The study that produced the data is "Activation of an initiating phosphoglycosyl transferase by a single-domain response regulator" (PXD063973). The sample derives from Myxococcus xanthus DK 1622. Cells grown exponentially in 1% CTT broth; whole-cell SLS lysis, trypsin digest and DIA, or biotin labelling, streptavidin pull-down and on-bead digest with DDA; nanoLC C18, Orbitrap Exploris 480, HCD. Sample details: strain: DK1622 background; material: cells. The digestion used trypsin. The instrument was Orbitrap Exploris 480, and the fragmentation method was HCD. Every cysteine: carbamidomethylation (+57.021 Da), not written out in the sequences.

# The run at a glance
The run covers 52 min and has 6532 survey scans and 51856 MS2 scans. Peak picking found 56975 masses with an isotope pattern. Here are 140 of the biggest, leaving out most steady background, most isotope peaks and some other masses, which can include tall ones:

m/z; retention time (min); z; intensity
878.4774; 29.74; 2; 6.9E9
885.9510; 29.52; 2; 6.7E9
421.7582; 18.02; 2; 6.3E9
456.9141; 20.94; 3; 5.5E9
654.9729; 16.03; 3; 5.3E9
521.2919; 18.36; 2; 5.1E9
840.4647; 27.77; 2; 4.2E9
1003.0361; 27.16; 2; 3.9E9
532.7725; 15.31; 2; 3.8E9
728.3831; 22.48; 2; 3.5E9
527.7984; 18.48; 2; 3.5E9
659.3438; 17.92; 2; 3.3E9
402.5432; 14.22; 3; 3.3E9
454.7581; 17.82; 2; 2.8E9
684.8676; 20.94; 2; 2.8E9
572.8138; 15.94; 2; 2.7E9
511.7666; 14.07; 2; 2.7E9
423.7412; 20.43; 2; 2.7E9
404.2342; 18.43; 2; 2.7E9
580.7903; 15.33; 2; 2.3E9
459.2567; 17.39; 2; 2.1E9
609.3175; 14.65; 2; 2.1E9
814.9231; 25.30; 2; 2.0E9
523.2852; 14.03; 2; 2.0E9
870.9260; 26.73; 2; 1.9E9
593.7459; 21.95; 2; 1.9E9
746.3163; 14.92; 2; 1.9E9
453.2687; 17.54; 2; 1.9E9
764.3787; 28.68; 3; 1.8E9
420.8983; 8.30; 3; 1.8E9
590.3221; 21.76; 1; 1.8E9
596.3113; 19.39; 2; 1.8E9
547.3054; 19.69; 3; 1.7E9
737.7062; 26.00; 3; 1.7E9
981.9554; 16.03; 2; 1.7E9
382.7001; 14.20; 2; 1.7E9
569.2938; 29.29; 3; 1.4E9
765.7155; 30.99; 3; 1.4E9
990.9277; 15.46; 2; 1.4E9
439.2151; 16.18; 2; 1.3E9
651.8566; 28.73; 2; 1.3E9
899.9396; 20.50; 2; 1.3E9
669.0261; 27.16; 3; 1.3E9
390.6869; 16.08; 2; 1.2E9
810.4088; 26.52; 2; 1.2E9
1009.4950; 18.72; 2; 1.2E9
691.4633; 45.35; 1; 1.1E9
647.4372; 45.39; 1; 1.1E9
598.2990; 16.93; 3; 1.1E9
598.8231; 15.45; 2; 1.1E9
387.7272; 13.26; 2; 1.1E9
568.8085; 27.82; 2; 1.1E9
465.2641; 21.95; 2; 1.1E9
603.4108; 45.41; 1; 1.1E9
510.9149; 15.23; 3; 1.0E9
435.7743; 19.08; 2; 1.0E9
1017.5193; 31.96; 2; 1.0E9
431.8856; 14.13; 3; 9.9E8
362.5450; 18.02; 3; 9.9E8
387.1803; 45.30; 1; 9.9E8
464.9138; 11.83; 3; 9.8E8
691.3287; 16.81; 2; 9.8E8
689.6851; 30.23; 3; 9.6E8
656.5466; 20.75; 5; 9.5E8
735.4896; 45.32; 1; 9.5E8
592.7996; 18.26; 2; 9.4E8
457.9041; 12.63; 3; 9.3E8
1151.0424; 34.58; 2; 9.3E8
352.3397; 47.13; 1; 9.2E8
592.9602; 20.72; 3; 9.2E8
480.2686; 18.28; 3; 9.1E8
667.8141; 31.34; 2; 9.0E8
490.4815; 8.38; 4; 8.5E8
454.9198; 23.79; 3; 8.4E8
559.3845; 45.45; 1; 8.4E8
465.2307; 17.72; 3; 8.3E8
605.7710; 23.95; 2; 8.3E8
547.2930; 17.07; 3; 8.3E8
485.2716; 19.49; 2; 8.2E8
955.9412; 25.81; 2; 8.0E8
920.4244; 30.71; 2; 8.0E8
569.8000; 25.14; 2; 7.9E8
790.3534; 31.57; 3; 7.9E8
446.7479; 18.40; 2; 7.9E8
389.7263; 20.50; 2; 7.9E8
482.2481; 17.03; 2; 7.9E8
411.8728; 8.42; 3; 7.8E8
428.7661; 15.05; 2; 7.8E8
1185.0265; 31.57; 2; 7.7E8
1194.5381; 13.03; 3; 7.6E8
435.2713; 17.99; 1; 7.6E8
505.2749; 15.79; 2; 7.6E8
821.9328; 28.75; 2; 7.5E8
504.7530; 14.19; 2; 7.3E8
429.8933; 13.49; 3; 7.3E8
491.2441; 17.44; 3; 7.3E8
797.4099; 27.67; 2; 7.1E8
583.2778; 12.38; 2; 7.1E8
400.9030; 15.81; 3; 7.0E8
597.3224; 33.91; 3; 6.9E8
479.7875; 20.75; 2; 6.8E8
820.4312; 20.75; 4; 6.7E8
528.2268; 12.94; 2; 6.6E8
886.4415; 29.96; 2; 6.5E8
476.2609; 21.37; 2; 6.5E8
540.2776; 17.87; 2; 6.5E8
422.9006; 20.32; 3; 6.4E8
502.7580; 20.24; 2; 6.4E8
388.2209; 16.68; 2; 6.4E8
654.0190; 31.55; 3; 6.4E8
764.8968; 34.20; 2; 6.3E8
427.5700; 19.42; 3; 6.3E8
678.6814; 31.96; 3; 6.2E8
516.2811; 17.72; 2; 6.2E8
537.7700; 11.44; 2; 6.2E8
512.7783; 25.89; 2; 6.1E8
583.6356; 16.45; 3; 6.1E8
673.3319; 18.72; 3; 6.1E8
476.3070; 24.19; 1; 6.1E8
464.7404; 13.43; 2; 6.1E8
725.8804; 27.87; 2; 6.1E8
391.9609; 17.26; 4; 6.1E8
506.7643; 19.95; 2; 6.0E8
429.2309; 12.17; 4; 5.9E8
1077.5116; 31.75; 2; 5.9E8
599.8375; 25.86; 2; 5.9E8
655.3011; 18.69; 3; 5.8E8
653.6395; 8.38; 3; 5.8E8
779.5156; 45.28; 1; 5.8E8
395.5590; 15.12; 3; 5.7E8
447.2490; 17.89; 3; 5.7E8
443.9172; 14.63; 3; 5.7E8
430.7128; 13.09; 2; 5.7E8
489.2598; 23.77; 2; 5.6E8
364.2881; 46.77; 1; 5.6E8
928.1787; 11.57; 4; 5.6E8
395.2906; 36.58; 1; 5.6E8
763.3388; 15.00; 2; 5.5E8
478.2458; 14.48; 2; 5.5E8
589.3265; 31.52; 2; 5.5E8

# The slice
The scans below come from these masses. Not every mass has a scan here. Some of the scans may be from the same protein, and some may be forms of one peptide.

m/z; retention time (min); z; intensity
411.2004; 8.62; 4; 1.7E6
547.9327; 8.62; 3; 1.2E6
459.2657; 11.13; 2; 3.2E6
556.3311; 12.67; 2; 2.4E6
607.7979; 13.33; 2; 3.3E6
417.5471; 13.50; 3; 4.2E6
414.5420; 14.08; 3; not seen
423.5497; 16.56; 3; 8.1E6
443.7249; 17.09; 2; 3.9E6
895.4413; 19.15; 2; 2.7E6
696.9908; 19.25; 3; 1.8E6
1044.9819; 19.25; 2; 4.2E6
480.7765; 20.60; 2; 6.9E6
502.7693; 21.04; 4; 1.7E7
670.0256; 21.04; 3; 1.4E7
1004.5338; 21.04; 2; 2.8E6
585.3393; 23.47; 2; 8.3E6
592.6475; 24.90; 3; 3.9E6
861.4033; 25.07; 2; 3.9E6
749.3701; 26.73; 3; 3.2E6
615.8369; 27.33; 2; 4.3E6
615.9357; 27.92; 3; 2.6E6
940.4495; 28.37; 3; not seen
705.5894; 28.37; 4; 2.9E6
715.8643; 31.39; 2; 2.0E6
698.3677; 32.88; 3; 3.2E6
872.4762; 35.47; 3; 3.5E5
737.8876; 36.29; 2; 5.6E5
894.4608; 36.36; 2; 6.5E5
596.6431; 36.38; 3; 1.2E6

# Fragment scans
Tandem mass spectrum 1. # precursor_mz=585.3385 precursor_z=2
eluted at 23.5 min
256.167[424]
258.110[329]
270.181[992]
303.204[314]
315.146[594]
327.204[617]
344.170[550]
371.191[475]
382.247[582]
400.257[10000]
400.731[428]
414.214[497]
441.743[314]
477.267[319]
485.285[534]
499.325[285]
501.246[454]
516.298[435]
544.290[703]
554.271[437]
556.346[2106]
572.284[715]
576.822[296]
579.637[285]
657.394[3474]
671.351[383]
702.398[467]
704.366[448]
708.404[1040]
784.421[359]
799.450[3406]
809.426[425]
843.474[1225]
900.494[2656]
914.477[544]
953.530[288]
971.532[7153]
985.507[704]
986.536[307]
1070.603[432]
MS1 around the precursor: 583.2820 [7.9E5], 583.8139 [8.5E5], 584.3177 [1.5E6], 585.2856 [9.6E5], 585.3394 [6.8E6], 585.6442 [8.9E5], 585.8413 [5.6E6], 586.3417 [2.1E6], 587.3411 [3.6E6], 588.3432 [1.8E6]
Peak identities: 303.204: y3 +VGK; 400.257: y4 +P; 499.325: y5 +V; 556.346: y6 +G; 657.394: y7 +T; 843.474: y8 +W; 900.494: y9 +G; 971.532: y10 +A; 1070.603: y11 +V; 270.181: b3 +VVA; 327.204: b4 +G; 671.351: b7 +WTG; 382.247: y4-18; 441.743: y9-18^2; 953.530: y10-18; 477.267: y10-18^2; 576.822: precursor-17^2; 315.146: internal AGW; 414.214: internal VAGW
Match: VVAGWTGVPVGK (secure, 99%)
From: ATP-dependent chaperone protein ClpB (clpB, Q1D2Z9)

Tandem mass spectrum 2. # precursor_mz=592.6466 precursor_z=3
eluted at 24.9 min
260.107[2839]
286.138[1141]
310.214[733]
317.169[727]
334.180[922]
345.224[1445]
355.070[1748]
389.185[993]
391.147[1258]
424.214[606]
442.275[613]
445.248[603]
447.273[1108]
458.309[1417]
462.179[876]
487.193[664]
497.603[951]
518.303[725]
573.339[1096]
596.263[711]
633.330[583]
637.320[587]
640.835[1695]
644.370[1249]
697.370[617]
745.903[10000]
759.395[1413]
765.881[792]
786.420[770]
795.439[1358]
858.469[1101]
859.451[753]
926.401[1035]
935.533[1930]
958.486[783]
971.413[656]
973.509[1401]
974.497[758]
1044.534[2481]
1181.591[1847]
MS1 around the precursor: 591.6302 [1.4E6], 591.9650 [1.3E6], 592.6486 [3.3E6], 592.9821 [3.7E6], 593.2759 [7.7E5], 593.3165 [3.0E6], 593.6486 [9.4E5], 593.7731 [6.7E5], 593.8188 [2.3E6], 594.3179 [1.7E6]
Peak identities: 345.224: y3 +VAR; 458.309: y4 +I; 573.339: y5 +D; 644.370: y6 +A; 759.395: y7 +D; 858.469: y8 +V; 973.509: y9 +D; 1044.534: y10 +A; 1181.591: y11 +H; 640.835: y12^2 +V; 697.370: y13^2 +L; 745.903: y14^2 +P; 497.603: y14^3; 795.439: y15^2 +V; 286.138: b3 +GEV; 765.881: b15^2; 786.420: y15-18^2; 310.214: internal VPL; 447.273: internal PLVH
Match: GEVPLVHADVDADIVAR (secure, 99%)
From: ATP-dependent chaperone protein ClpB (clpB, Q1D2Z9)

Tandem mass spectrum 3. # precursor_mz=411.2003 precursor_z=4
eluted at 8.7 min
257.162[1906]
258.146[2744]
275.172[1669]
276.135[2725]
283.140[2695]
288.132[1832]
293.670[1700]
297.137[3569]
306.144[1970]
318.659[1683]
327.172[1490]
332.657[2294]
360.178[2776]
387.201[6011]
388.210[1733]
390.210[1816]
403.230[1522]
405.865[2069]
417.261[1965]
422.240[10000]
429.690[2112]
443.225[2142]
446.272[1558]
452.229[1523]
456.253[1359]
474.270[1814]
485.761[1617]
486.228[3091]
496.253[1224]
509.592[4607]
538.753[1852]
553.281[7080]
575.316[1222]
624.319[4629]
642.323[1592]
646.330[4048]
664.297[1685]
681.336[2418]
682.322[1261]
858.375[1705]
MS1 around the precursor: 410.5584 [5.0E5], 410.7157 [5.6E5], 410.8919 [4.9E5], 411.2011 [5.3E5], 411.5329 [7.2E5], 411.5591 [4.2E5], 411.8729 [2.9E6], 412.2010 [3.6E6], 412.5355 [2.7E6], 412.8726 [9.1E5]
Peak identities: 390.210: y3 +NTR; 858.375: y7; 429.690: y7^2; 486.228: y8^2 +L; 258.146: b2 +EK; 327.172: b6-18^2
Match: EKDNIALSDEHNTR (probable, 90%)
From: Tetratricopeptide repeat protein (MXAN_4904, Q1D2R2)
Probably mixed in: KHETNAMFQK, charge 3, m/z 411.87; its peaks: 275.172: y2; 422.240: y3; 496.253: b4; 553.281: y4; 624.319: y5; 681.336: b6

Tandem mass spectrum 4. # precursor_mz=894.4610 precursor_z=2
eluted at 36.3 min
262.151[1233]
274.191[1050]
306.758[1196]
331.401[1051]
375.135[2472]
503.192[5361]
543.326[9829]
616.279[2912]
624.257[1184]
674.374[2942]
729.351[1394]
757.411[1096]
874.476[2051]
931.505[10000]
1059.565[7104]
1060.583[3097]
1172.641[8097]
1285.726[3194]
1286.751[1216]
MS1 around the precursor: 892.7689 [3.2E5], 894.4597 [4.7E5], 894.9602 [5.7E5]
Peak identities: 262.151: y2 +SR; 543.326: y5 +PAL; 674.374: y6 +M; 874.476: y8 +SL; 931.505: y9 +G; 1059.565: y10 +Q; 1172.641: y11 +L; 1285.726: y12 +I; 375.135: b3 +NME; 503.192: b4 +Q; 616.279: b5 +I; 729.351: b6 +L
Match: NMEQILQGSLMPALSR (secure, 99%)
From: ATP-dependent chaperone protein ClpB (clpB, Q1D2Z9)

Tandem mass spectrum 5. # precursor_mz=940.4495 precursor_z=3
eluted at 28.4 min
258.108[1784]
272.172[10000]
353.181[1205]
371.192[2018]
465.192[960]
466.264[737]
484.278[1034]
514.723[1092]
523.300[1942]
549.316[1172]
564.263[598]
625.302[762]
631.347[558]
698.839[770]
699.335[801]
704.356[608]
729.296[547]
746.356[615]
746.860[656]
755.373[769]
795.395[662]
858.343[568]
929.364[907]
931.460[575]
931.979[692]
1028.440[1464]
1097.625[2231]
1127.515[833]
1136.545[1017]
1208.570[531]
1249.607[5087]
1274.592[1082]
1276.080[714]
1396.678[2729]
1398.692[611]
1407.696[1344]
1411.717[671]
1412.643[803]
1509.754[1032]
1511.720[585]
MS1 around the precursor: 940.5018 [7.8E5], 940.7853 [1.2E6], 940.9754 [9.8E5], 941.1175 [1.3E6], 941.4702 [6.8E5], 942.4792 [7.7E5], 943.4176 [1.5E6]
Peak identities: 272.172: y2 +PR; 1407.696: y12; 704.356: y12^2; 729.296: b7; 858.343: b8 +E; 929.364: b9 +A; 465.192: b9^2; 1028.440: b10 +V; 514.723: b10^2; 1127.515: b11 +V; 564.263: b11^2; 1412.643: b14 +VDA; 1274.592: b24^2; 1208.570: b12-18; 746.356: b15-18^2; 371.192: internal AEAV; 746.860: b15-18^2 M+1
Match: YGHDNAAEAVVVDAPLDTTWAHVDPR (probable, 90%)
From: Methyltransferase type 12 domain-containing protein (MXAN_4620, Q1D3I5)

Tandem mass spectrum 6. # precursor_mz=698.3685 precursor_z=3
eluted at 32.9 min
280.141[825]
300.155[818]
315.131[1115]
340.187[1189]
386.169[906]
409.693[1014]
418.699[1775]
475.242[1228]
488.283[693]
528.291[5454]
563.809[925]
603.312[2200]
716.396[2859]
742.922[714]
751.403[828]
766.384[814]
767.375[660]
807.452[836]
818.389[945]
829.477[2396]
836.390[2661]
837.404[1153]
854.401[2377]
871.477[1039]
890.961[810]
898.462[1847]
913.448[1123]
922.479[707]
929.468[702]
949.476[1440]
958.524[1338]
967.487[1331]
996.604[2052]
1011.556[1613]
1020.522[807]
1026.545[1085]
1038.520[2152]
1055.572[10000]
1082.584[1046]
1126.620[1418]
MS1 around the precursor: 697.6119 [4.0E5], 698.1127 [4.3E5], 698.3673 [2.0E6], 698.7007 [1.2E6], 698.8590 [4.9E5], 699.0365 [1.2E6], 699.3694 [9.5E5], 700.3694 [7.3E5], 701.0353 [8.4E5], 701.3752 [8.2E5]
Peak identities: 488.283: y4; 603.312: y5 +D; 716.396: y6 +L; 829.477: y7 +L; 958.524: y8 +E; 1055.572: y9 +P; 528.291: y9^2; 1126.620: y10 +A; 563.809: y10^2; 854.401: b8; 967.487: b9 +L; 1038.520: b10 +A; 836.390: b8-18; 418.699: b8-18^2; 949.476: b9-18; 475.242: b9-18^2; 1020.522: b10-18; 340.187: internal PEL
Match: TAHNVETTLAPELLDELAR (probable, 90%)
From: ATP-dependent chaperone protein ClpB (clpB, Q1D2Z9)
Probably mixed in: AGDAALFDTFLQK, charge 2, m/z 698.86; its peaks: 315.131: b4; 386.169: b5; 751.403: y6; 898.462: y7; 1011.556: y8; 1082.584: y9

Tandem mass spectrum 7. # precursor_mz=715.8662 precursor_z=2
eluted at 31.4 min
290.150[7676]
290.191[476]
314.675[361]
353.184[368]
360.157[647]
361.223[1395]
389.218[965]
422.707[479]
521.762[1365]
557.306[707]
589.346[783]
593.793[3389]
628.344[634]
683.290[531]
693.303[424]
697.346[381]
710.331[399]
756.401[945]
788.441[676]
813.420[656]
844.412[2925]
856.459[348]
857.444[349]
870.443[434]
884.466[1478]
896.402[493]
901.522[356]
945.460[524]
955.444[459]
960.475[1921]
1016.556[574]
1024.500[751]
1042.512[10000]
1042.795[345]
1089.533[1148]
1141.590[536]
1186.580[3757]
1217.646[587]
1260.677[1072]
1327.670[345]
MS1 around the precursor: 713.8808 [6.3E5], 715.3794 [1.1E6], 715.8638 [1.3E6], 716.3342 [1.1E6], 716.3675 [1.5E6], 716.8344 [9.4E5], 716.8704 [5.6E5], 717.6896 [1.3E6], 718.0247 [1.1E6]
Peak identities: 844.412: y6; 422.707: y6^2; 945.460: y7 +T; 1042.512: y8 +P; 521.762: y8^2; 1141.590: y9 +V; 290.150: b3 +AAF; 389.218: b4 +V; 1024.500: y8-18; 361.223: a4; 710.331: internal PTPNNW
Match: AAFVPTPNNWWK (probable, 90%)
From: Methyltransferase type 12 domain-containing protein (MXAN_4620, Q1D3I5)

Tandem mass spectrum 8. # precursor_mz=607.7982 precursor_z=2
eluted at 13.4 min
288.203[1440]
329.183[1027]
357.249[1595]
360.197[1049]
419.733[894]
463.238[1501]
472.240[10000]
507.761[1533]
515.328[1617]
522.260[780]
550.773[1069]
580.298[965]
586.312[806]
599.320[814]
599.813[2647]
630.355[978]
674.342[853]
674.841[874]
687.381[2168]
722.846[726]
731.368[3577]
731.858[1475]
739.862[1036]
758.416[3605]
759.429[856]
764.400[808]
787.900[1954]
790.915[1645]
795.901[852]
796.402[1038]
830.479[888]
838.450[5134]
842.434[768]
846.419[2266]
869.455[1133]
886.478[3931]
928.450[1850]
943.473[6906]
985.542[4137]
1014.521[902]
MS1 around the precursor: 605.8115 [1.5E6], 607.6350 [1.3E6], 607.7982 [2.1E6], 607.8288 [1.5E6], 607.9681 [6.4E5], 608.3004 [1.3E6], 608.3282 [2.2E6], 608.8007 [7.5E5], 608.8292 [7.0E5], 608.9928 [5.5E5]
Peak identities: 357.249: y3 +PLK; 515.328: y5 +SA; 630.355: y6 +D; 846.419: y8 +DT; 943.473: y9 +P; 472.240: y9^2; 1014.521: y10 +A; 507.761: y10^2; 463.238: y9-18^2
Match: EAAPDTDSAPLK (secure, 99%)
From: ATP-dependent chaperone protein ClpB (clpB, Q1D2Z9)

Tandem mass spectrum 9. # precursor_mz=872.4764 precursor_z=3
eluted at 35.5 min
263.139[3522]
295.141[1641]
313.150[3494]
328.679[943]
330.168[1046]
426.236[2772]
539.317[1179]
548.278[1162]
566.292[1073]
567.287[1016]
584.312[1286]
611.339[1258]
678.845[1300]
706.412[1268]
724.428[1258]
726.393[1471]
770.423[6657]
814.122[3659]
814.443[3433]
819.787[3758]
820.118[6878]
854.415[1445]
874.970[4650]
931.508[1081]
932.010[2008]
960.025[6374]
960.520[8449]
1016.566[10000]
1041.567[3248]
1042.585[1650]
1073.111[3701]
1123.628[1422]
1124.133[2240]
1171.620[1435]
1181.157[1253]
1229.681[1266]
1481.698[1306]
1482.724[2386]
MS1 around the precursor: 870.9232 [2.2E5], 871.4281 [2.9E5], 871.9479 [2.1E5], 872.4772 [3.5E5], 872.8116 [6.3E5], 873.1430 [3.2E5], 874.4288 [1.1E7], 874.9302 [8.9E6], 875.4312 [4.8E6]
Peak identities: 770.423: y7; 1041.567: y10 +ATV; 874.970: y17^2; 931.508: y18^2 +L; 960.025: y19^2 +G; 1016.566: y20^2 +I; 1073.111: y21^2 +I; 1123.628: y22^2 +T; 819.787: y24^3 +PN; 584.312: b6; 426.236: y8-18^2; 566.292: b6-18; 567.287: b6-17; 814.443: b17-18^2; 295.141: internal PNT-18; 313.150: internal PNT; 330.168: internal LTD; 539.317: internal PNTII; 820.118: y24^3 M+1; 932.010: y18^2 M+1; 960.520: y19^2 M+1; 1124.133: y22^2 M+1
Match: SAPNTIIGLGALTDHIATVPQLDAAR (probable, 90%)
From: DnaJ domain-containing protein (HNV28_16885, A0A7Y4IIN2)

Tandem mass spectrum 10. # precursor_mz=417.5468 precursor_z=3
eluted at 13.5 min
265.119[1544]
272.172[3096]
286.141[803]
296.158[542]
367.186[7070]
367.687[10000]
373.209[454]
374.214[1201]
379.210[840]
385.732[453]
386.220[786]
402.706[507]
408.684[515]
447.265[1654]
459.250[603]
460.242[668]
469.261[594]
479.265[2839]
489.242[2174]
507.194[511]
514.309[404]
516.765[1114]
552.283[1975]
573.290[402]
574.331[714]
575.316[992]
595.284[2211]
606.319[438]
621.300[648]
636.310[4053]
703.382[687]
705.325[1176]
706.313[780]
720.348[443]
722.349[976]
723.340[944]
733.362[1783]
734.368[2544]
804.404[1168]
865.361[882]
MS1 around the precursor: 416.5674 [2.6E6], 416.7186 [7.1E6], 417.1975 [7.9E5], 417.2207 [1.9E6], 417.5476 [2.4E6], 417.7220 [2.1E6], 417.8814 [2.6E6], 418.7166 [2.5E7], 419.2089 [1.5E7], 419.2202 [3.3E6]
Peak identities: 373.209: y3 +PEK; 460.242: y4 +S; 804.404: y7 +TKD; 402.706: y7^2; 459.250: y8^2 +I; 516.765: y9^2 +D; 552.283: y10^2 +A
Match: FADITKDSPEK (probable, 90%)
From: Large ribosomal subunit protein uL2 (rplB, Q1D772)

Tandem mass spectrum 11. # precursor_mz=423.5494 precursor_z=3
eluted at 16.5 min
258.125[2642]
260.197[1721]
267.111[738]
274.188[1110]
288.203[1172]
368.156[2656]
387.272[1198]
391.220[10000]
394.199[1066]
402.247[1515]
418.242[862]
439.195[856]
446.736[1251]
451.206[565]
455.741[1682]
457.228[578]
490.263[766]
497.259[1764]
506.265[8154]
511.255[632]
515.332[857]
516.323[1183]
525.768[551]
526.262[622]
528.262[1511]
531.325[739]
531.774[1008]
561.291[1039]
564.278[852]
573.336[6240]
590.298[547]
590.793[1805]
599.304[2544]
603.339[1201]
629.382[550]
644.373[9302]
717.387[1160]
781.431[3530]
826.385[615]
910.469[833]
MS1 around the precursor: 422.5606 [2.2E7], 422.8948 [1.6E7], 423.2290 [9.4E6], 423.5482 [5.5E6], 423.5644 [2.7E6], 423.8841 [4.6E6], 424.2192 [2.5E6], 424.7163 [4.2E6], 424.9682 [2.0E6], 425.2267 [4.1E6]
Peak identities: 288.203: y2 +LR; 387.272: y3 +V; 573.336: y5 +GE; 644.373: y6 +A; 781.431: y7 +H; 391.220: y7^2; 910.469: y8 +E; 455.741: y8^2; 506.265: y9^2 +T; 599.304: y10^2 +W; 258.125: b2 +AW; 446.736: y8-18^2; 497.259: y9-18^2; 590.298: y10-18^2; 590.793: y10-17^2; 267.111: internal EH; 368.156: internal TEH; 439.195: internal TEHA
Match: AWTEHAGEVLR (secure, 99%)
From: Methyltransferase type 12 domain-containing protein (MXAN_4620, Q1D3I5)

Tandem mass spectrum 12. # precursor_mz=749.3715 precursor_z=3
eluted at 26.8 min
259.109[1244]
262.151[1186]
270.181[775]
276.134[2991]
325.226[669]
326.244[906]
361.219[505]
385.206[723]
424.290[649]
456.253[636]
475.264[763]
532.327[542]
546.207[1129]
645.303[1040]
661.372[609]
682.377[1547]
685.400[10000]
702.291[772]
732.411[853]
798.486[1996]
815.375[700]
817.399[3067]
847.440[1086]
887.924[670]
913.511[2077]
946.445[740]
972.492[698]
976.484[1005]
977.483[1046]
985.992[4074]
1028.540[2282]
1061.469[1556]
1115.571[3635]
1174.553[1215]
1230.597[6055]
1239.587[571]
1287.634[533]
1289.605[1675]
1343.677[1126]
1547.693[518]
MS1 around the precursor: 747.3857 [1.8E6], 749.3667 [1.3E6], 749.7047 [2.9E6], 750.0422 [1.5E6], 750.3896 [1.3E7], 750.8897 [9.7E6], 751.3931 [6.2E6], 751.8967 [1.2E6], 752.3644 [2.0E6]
Peak identities: 532.327: y4; 661.372: y5 +E; 732.411: y6 +A; 847.440: y7 +D; 976.484: y8 +E; 1289.605: y11 +PSE; 645.303: y11^2; 1547.693: y13 +EE; 887.924: y15^2 +KV; 985.992: y17^2 +PV; 276.134: b2 +FQ; 1174.553: y10-18; 815.375: y14-17^2; 977.483: y17-17^2; 259.109: b2-17; 325.226: internal PVK; 424.290: internal PVKV; 682.377: internal PVKVEE
Match: FQPVKVEEPSEEDAELMLR (secure, 99%)
From: ATP-dependent chaperone protein ClpB (clpB, Q1D2Z9)

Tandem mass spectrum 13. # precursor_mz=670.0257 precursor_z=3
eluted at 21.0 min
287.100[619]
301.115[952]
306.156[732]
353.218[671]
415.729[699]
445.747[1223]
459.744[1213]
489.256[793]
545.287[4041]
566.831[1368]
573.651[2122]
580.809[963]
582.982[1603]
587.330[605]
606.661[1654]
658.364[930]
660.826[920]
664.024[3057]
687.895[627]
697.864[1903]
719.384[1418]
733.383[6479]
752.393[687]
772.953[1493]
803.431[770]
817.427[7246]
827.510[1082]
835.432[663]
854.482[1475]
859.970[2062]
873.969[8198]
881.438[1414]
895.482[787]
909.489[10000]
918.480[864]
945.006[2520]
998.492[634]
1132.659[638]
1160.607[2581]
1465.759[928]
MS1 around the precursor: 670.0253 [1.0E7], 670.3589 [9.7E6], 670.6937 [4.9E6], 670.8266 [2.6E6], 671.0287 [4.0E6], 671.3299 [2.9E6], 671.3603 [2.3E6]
Peak identities: 803.431: y7; 817.427: b14^2; 873.969: b15^2 +I; 664.024: precursor-18^3
Match: RARYTAELFPELDAISR (probable, 90%)
From: ATP-dependent chaperone protein ClpB (clpB, Q1D2Z9)

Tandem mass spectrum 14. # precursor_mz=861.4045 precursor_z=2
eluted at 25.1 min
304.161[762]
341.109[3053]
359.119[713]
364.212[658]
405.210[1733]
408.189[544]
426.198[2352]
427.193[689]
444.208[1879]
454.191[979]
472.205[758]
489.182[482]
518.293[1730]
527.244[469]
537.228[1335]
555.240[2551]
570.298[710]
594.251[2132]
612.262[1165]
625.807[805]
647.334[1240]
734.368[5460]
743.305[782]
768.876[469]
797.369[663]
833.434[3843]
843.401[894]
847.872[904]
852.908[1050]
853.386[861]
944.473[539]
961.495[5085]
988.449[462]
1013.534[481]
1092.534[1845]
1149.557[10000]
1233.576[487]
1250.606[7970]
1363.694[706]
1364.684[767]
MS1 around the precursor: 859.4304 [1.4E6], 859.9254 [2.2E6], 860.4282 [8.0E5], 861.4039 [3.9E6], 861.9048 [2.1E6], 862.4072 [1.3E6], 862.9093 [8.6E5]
Peak identities: 304.161: y2 +ER; 405.210: y3 +T; 518.293: y4 +L; 647.334: y5 +E; 734.368: y6 +S; 833.434: y7 +V; 961.495: y8 +Q; 1092.534: y9 +M; 1149.557: y10 +G; 1250.606: y11 +T; 625.807: y11^2; 1363.694: y12 +L; 359.119: b4; 472.205: b5 +L; 988.449: b10; 944.473: y8-17; 1233.576: y11-17; 341.109: b4-18; 454.191: b5-18; 555.240: b6-18; 612.262: b7-18; 743.305: b8-18; 444.208: a5
Match: EGN(deam)GLTGMQVSELTER (probable, 90%)
From: Methyltransferase type 12 domain-containing protein (MXAN_4620, Q1D3I5)

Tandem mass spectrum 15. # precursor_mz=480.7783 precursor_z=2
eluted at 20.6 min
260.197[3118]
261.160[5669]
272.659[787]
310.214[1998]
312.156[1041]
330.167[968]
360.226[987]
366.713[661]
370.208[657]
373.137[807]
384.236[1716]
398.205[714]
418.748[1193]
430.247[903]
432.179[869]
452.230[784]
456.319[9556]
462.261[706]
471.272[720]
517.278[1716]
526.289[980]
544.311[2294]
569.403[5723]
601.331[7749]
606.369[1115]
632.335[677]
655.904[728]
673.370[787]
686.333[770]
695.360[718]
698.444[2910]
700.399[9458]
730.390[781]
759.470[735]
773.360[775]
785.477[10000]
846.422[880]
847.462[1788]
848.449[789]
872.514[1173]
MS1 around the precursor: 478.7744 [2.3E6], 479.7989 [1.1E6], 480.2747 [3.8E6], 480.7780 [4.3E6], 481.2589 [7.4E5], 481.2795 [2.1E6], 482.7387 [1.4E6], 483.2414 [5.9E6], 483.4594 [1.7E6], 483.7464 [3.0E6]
Peak identities: 544.311: y6; 272.659: y6^2; 700.399: y8 +VG; 847.462: y9 +F; 261.160: b2 +LF; 360.226: b3 +V; 601.331: b6 +GPS; 526.289: y6-18; 398.205: internal PSGVG
Match: LFVGPSGVGK (secure, 99%)
From: ATP-dependent chaperone protein ClpB (clpB, Q1D2Z9)

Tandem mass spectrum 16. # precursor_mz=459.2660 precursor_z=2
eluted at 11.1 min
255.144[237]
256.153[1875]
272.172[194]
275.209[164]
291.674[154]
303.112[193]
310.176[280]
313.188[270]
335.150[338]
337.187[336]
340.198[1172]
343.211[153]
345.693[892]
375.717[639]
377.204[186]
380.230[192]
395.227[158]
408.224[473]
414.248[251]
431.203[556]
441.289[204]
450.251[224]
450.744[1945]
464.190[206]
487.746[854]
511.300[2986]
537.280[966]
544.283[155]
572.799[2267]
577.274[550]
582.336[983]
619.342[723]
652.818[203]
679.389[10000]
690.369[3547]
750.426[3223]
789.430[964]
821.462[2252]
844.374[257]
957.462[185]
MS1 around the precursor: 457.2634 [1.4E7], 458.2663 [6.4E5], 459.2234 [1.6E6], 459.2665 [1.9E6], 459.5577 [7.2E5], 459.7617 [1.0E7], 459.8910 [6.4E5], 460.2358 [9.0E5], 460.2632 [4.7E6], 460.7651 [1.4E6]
Peak identities: 335.150: y2 +CR; 464.190: y3 +E; 577.274: y4 +I; 690.369: y5 +L; 789.430: y6 +V; 450.744: precursor-17^2
Match: KVLIECR (secure, 99%)
From: Large ribosomal subunit protein uL2 (rplB, Q1D772)

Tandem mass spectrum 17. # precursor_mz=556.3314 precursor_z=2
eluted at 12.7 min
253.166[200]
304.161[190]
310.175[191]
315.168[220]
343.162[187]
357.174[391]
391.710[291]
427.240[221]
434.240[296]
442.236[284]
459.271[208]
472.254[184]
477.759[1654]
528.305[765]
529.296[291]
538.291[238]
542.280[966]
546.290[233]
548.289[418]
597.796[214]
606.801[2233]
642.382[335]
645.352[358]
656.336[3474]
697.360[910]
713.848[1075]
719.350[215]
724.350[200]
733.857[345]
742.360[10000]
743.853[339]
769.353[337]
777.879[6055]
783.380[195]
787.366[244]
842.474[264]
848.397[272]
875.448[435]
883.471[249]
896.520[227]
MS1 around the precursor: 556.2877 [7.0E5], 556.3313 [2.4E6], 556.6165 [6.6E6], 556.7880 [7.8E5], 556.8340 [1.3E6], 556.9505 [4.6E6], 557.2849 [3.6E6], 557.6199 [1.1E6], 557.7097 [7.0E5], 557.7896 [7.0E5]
Peak identities: 642.382: y6; 842.474: y8 +AE; 528.305: y5-17; 253.166: b2-17
Match: LRAEPVVTAR (uncertain, 60%)
From: Methyltransferase type 12 domain-containing protein (MXAN_4620, Q1D3I5), if the peptide is right

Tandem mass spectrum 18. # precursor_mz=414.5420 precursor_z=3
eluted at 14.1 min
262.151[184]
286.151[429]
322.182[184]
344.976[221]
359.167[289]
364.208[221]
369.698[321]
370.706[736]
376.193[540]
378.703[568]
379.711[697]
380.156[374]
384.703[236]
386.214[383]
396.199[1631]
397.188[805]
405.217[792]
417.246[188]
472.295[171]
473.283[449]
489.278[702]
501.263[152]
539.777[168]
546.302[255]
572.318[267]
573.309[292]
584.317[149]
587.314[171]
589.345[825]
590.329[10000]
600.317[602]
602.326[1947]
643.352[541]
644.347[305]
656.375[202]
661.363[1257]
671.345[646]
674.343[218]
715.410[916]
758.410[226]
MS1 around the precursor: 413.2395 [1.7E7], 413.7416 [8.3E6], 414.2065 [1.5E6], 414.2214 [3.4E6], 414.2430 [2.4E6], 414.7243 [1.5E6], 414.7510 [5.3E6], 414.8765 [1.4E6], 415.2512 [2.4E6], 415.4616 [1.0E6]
Peak identities: 417.246: y3 +LER; 674.343: y6 +DAA; 539.777: y9^2 +FEK; 286.151: y2-18
Match: YFEKDAALER (probable, 90%)
From: ATP-dependent chaperone protein ClpB (clpB, Q1D2Z9)

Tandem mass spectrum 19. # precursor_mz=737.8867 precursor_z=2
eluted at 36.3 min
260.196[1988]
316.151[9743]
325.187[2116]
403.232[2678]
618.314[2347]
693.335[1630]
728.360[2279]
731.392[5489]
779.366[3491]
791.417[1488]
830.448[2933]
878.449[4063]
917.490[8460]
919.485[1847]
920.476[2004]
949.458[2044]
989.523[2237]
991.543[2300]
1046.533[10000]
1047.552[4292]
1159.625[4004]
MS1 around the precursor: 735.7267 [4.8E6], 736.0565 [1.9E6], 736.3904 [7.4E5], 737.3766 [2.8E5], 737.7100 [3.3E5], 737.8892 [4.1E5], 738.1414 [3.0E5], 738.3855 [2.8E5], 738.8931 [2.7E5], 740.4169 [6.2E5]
Peak identities: 618.314: y5; 731.392: y6 +L; 830.448: y7 +V; 917.490: y8 +S; 1046.533: y9 +E; 1159.625: y10 +L; 316.151: b3 +SDL
Match: SDLLESVLNLEDK (secure, 99%)
From: ATP-dependent chaperone protein ClpB (clpB, Q1D2Z9)

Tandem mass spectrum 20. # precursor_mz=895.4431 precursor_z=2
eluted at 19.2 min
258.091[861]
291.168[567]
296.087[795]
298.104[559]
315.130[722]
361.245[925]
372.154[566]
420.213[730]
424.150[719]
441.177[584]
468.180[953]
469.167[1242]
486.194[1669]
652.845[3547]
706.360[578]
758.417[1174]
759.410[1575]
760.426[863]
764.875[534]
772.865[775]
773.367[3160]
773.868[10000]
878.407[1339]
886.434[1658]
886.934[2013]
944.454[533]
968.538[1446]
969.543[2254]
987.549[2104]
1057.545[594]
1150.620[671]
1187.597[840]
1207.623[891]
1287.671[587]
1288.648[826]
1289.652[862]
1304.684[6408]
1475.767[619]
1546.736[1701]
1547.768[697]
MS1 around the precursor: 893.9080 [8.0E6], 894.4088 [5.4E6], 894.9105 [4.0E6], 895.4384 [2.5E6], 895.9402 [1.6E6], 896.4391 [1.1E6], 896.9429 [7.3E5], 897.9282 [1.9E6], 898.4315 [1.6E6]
Peak identities: 361.245: y3 +LTK; 987.549: y9; 1150.620: y10 +Y; 1207.623: y11 +G; 1304.684: y12 +P; 652.845: y12^2; 315.130: b3 +QDA; 372.154: b4 +G; 486.194: b5 +N; 969.543: y9-18; 1287.671: y12-17; 298.104: b3-17; 468.180: b5-18; 469.167: b5-17; 886.434: precursor-18^2; 886.934: precursor-17^2
Match: QDAGNPGYGQQEALLTK (probable, 90%)
From: Methyltransferase type 12 domain-containing protein (MXAN_4620, Q1D3I5)

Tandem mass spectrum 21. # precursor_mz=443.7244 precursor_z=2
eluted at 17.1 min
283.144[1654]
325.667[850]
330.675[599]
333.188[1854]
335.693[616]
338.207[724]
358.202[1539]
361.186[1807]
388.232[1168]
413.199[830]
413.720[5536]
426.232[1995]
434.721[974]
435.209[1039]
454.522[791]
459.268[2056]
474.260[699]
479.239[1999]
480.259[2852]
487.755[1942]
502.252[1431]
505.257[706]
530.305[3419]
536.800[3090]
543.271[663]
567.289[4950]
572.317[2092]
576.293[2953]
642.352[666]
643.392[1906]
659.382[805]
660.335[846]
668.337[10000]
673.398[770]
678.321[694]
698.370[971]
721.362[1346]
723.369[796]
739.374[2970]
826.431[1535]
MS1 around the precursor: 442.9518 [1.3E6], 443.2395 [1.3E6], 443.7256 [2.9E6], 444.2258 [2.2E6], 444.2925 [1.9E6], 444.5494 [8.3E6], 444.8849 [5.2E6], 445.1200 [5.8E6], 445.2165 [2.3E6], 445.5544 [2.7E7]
Peak identities: 333.188: y3 +TGR; 480.259: y4 +F; 567.289: y5 +S; 668.337: y6 +T; 739.374: y7 +A; 325.667: y6-18^2; 721.362: y7-18; 361.186: y7-18^2; 434.721: precursor-18^2; 435.209: precursor-17^2
Match: FATSFTGR (secure, 99%)
From: ATP-dependent chaperone protein ClpB (clpB, Q1D2Z9)

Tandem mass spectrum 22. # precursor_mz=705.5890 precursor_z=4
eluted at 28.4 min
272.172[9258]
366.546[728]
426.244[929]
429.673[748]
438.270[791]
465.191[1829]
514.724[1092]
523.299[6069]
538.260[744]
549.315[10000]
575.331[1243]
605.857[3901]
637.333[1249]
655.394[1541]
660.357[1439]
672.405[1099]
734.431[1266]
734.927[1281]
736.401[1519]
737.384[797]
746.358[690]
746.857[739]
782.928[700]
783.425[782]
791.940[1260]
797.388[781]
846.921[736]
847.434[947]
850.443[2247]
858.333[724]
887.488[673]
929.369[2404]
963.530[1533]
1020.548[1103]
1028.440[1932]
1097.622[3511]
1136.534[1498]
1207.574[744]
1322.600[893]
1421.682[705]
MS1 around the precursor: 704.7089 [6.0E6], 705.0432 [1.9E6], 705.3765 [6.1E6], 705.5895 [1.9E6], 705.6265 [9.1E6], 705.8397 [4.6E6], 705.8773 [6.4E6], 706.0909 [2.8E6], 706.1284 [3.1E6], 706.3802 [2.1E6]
The same neutral mass as scan 5, at another charge and at about the same time. The peaks in common include scan 5's b8, b9, b9^2, b10, b10^2 and y2.
Peak identities: 272.172: y2 +PR; 797.388: y14^2; 846.921: y15^2 +V; 858.333: b8; 429.673: b8^2; 929.369: b9 +A; 465.191: b9^2; 1028.440: b10 +V; 514.724: b10^2
Match: YGHDNAAEAVVVDAPLDTTWAHVDPR (uncertain, 60%)
From: Methyltransferase type 12 domain-containing protein (MXAN_4620, Q1D3I5), if the peptide is right

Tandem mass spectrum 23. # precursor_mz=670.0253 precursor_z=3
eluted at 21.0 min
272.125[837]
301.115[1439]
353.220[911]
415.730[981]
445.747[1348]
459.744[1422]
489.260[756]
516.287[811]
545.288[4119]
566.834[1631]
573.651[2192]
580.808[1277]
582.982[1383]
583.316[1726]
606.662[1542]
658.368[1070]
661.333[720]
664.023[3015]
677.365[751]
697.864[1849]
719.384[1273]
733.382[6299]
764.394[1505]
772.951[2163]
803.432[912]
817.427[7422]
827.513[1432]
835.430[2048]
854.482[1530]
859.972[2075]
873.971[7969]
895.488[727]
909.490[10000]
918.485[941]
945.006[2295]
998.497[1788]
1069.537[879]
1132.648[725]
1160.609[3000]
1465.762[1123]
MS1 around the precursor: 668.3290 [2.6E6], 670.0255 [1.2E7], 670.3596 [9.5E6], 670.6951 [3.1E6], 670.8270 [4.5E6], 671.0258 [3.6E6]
Peak identities: 803.432: y7; 1160.609: y10 +LFP; 580.808: y10^2; 719.384: b6; 817.427: b14^2; 873.971: b15^2 +I; 664.023: precursor-18^3
Match: RARYTAELFPELDAISR (uncertain, 40%); FAARLSRHEPAFIAEHR (outside chance, 15%)
More than one sequence is compatible with the scan.
From: ATP-dependent chaperone protein ClpB (clpB, Q1D2Z9), if the peptide is right
Probably mixed in: GDVAYASPEYLR, charge 2, m/z 670.83; its peaks: 272.125: b3; 764.394: y6; 835.430: y7; 998.497: y8

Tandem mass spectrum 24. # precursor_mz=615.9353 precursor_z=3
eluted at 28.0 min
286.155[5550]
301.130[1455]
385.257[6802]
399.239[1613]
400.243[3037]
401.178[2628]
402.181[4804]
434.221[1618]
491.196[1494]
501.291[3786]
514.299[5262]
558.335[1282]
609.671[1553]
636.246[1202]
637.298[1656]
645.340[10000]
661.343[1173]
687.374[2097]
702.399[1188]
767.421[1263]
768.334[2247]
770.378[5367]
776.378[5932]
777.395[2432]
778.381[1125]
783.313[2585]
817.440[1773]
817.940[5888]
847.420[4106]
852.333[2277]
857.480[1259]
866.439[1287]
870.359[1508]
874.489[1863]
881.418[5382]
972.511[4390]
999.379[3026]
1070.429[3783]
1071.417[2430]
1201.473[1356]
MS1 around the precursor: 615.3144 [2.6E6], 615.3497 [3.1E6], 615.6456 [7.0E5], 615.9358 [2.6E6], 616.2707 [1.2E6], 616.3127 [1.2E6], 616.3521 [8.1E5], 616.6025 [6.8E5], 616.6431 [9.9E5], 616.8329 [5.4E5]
Peak identities: 385.257: y3 +PLR; 514.299: y4 +E; 645.340: y5 +M; 776.378: y6 +M; 847.420: y7 +A; 301.130: b2 +YH; 636.246: b5 +GYD; 783.313: b6 +F; 870.359: b7 +S; 999.379: b8 +E; 1070.429: b9 +A; 1201.473: b10 +M; 852.333: b7-18; 491.196: b8-18^2
Match: YHGYDFSEAMMEPLR (secure, 99%)
From: Methyltransferase type 12 domain-containing protein (MXAN_4620, Q1D3I5)

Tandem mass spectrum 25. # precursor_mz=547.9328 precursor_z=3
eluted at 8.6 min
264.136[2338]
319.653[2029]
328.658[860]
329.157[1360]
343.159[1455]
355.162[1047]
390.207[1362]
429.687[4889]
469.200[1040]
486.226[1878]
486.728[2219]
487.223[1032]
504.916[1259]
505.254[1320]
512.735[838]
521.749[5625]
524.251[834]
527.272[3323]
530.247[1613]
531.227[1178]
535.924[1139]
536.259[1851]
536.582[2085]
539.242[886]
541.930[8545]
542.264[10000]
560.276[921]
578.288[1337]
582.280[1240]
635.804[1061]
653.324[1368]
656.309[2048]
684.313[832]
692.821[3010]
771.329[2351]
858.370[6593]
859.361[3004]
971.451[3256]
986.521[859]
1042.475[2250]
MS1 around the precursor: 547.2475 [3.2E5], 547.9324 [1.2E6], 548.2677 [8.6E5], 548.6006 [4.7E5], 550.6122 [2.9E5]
Same neutral mass as scan 3, in a different charge state and at about the same time. The peaks in common include that scan's y3, y7, y7^2 and y8^2.
Peak identities: 390.207: y3 +NTR; 527.272: y4 +H; 264.136: y4^2; 656.309: y5 +E; 328.658: y5^2; 771.329: y6 +D; 858.370: y7 +S; 429.687: y7^2; 971.451: y8 +L; 486.226: y8^2; 1042.475: y9 +A; 521.749: y9^2; 578.288: y10^2 +I; 692.821: y12^2 +DN; 504.916: y13^3 +K; 319.653: y5-18^2; 512.735: y9-18^2; 684.313: y12-17^2; 355.162: b3-18; 469.200: b4-18; 582.280: b5-18; 653.324: b6-18; 541.930: precursor-18^3; 542.264: precursor-17^3; 343.159: internal DNI; 486.728: y8^2 M+1; 505.254: y13^3 M+1
Match: EKDNIALSDEHNTR (secure, 99%)
From: Tetratricopeptide repeat protein (MXAN_4904, Q1D2R2)

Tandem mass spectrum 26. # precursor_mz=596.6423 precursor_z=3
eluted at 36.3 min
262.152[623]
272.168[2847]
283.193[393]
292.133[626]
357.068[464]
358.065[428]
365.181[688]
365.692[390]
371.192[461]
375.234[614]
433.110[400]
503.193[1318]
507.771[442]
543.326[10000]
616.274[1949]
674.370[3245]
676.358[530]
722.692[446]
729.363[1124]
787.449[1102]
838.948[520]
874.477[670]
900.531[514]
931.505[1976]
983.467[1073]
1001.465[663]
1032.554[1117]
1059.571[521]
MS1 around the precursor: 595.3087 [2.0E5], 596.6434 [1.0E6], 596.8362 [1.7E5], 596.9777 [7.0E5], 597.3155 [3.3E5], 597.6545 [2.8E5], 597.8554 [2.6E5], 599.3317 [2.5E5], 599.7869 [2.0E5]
The same neutral mass as scan 4, in a different charge state and at about the same time. Shared peaks include that scan's b5, b6, y2, y5, y6, y8, y9 and y10.
Peak identities: 262.152: y2 +SR; 375.234: y3 +L; 543.326: y5 +PA; 272.168: y5^2; 674.370: y6 +M; 787.449: y7 +L; 874.477: y8 +S; 931.505: y9 +G; 1059.571: y10 +Q; 503.193: b4; 616.274: b5 +I; 729.363: b6 +L; 1001.465: b9 +QGS; 983.467: b9-18; 371.192: internal EQI
Match: NMEQILQGSLMPALSR (secure, 99%)
From: ATP-dependent chaperone protein ClpB (clpB, Q1D2Z9)

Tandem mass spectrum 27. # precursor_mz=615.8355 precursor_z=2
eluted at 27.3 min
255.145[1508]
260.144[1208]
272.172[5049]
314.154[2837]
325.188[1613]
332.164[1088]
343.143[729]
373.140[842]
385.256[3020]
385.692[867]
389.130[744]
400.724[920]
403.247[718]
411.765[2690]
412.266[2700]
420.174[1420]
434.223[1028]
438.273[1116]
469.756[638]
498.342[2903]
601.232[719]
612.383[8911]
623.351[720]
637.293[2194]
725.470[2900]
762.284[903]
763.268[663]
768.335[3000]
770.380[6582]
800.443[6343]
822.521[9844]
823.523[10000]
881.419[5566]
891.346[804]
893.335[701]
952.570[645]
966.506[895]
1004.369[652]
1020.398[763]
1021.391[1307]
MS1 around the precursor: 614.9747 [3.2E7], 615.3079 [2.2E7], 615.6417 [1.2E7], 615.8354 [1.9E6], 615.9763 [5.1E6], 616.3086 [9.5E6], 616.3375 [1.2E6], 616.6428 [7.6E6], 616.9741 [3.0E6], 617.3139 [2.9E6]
Peak identities: 800.443: y7; 400.724: y7^2; 332.164: b3 +MTV; 314.154: b3-18
Match: MTVVPFGPVQR (uncertain, 60%)
From: ATP-dependent chaperone protein ClpB (clpB, Q1D2Z9), if the peptide is right
Probably mixed in: MKCPMNEEPLNLIPR, charge 3, m/z 614.64; its peaks: 260.144: b2; 272.172: y2; 385.256: y3; 420.174: b3; 498.342: y4; 612.383: y5; 725.470: y6; 822.521: y7; 891.346: b7; 1020.398: b8

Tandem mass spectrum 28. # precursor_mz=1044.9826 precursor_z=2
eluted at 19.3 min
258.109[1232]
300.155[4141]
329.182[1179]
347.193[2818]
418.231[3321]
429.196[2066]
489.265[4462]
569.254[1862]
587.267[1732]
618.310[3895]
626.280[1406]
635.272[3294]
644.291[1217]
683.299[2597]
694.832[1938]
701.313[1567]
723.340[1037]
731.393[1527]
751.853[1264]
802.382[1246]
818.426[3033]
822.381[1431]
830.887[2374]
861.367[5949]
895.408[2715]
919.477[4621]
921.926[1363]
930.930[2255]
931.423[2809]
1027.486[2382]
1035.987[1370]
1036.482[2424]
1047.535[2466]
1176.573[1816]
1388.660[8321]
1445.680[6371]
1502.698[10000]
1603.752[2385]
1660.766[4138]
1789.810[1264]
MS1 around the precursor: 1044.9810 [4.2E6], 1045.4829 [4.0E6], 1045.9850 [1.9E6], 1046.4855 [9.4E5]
Peak identities: 347.193: y3 +EAK; 418.231: y4 +A; 489.265: y5 +A; 618.310: y6 +E; 731.393: y7 +L; 818.426: y8 +S; 919.477: y9 +T; 1047.535: y10 +Q; 1176.573: y11 +E; 1388.660: y13 +PD; 694.832: y13^2; 1445.680: y14 +G; 723.340: y14^2; 1502.698: y15 +G; 751.853: y15^2; 1603.752: y16 +T; 802.382: y16^2; 1660.766: y17 +G; 830.887: y17^2; 1789.810: y18 +E; 895.408: y18^2; 930.930: y19^2 +A; 300.155: b3 +DLA; 429.196: b4 +E; 587.267: b6 +GT; 644.291: b7 +G; 701.313: b8 +G; 329.182: y3-18; 822.381: y17-17^2; 921.926: y19-18^2; 569.254: b6-18; 626.280: b7-18; 683.299: b8-18; 1035.987: precursor-18^2; 258.109: internal EQ; 931.423: y19^2 M+1; 1036.482: precursor-18^2 M+1
Match: DLAEGTGGPDEQTSLEAAEAK (secure, 99%)
From: ATP-dependent chaperone protein ClpB (clpB, Q1D2Z9)

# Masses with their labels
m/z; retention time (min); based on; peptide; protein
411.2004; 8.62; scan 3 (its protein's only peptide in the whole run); EKDNIALSDEHNTR; Tetratricopeptide repeat protein (Q1D2R2) (rests on one peptide)
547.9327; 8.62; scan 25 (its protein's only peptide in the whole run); EKDNIALSDEHNTR; Tetratricopeptide repeat protein (Q1D2R2) (rests on one peptide)
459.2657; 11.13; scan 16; KVLIECR; rplB
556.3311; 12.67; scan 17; LRAEPVVTAR (uncertain); Methyltransferase type 12 domain-containing protein (Q1D3I5), if the peptide is right
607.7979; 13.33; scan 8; EAAPDTDSAPLK; clpB
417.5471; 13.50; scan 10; FADITKDSPEK; rplB
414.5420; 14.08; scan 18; YFEKDAALER; clpB
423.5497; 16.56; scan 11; AWTEHAGEVLR; Methyltransferase type 12 domain-containing protein (Q1D3I5)
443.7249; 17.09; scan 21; FATSFTGR; clpB
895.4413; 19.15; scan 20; QDAGNPGYGQQEALLTK; Methyltransferase type 12 domain-containing protein (Q1D3I5)
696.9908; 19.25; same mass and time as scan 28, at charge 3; DLAEGTGGPDEQTSLEAAEAK; clpB
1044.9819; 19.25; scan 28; DLAEGTGGPDEQTSLEAAEAK; clpB
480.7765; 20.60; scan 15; LFVGPSGVGK; clpB
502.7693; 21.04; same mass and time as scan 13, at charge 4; RARYTAELFPELDAISR; clpB
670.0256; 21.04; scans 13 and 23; RARYTAELFPELDAISR; clpB
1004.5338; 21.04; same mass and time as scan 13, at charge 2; RARYTAELFPELDAISR; clpB
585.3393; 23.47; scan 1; VVAGWTGVPVGK; clpB
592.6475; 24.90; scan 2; GEVPLVHADVDADIVAR; clpB
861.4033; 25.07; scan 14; EGN(deam)GLTGMQVSELTER; Methyltransferase type 12 domain-containing protein (Q1D3I5)
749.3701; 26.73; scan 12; FQPVKVEEPSEEDAELMLR; clpB
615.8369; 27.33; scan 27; MTVVPFGPVQR (uncertain); clpB, if the peptide is right
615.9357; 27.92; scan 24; YHGYDFSEAMMEPLR; Methyltransferase type 12 domain-containing protein (Q1D3I5)
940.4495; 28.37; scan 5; YGHDNAAEAVVVDAPLDTTWAHVDPR; Methyltransferase type 12 domain-containing protein (Q1D3I5)
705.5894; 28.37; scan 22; YGHDNAAEAVVVDAPLDTTWAHVDPR (uncertain); Methyltransferase type 12 domain-containing protein (Q1D3I5), if the peptide is right
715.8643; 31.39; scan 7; AAFVPTPNNWWK; Methyltransferase type 12 domain-containing protein (Q1D3I5)
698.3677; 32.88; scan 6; TAHNVETTLAPELLDELAR; clpB
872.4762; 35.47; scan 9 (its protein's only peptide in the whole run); SAPNTIIGLGALTDHIATVPQLDAAR; DnaJ domain-containing protein (A0A7Y4IIN2) (rests on one peptide)
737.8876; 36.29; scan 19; SDLLESVLNLEDK; clpB
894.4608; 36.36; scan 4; NMEQILQGSLMPALSR; clpB
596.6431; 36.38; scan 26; NMEQILQGSLMPALSR; clpB

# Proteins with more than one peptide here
- Scans 1, 2, 4, 6, 8, 12, 13, 15, 18, 19, 21, 26 and 28: 12 peptides of ATP-dependent chaperone protein ClpB (clpB, Q1D2Z9). These scans cover residues 128-144, 193-200, 351-360, 362-380, 461-481, 515-526, 541-569, 572-584, 621-630, 809-827 and 838-853 of its 885 residues. Scans 23 and 27 may belong here too.
- Scans 5, 7, 11, 14, 20 and 24: 6 peptides of Methyltransferase type 12 domain-containing protein (MXAN_4620, Q1D3I5). These scans cover residues 88-104, 141-155, 310-336, 379-404 and 560-571 of its 724 residues. Scans 17 and 22 may belong here too.
- Scans 10 and 16: 2 peptides of Large ribosomal subunit protein uL2 (rplB, Q1D772). These scans cover residues 21-31 and 184-190 of its 281 residues.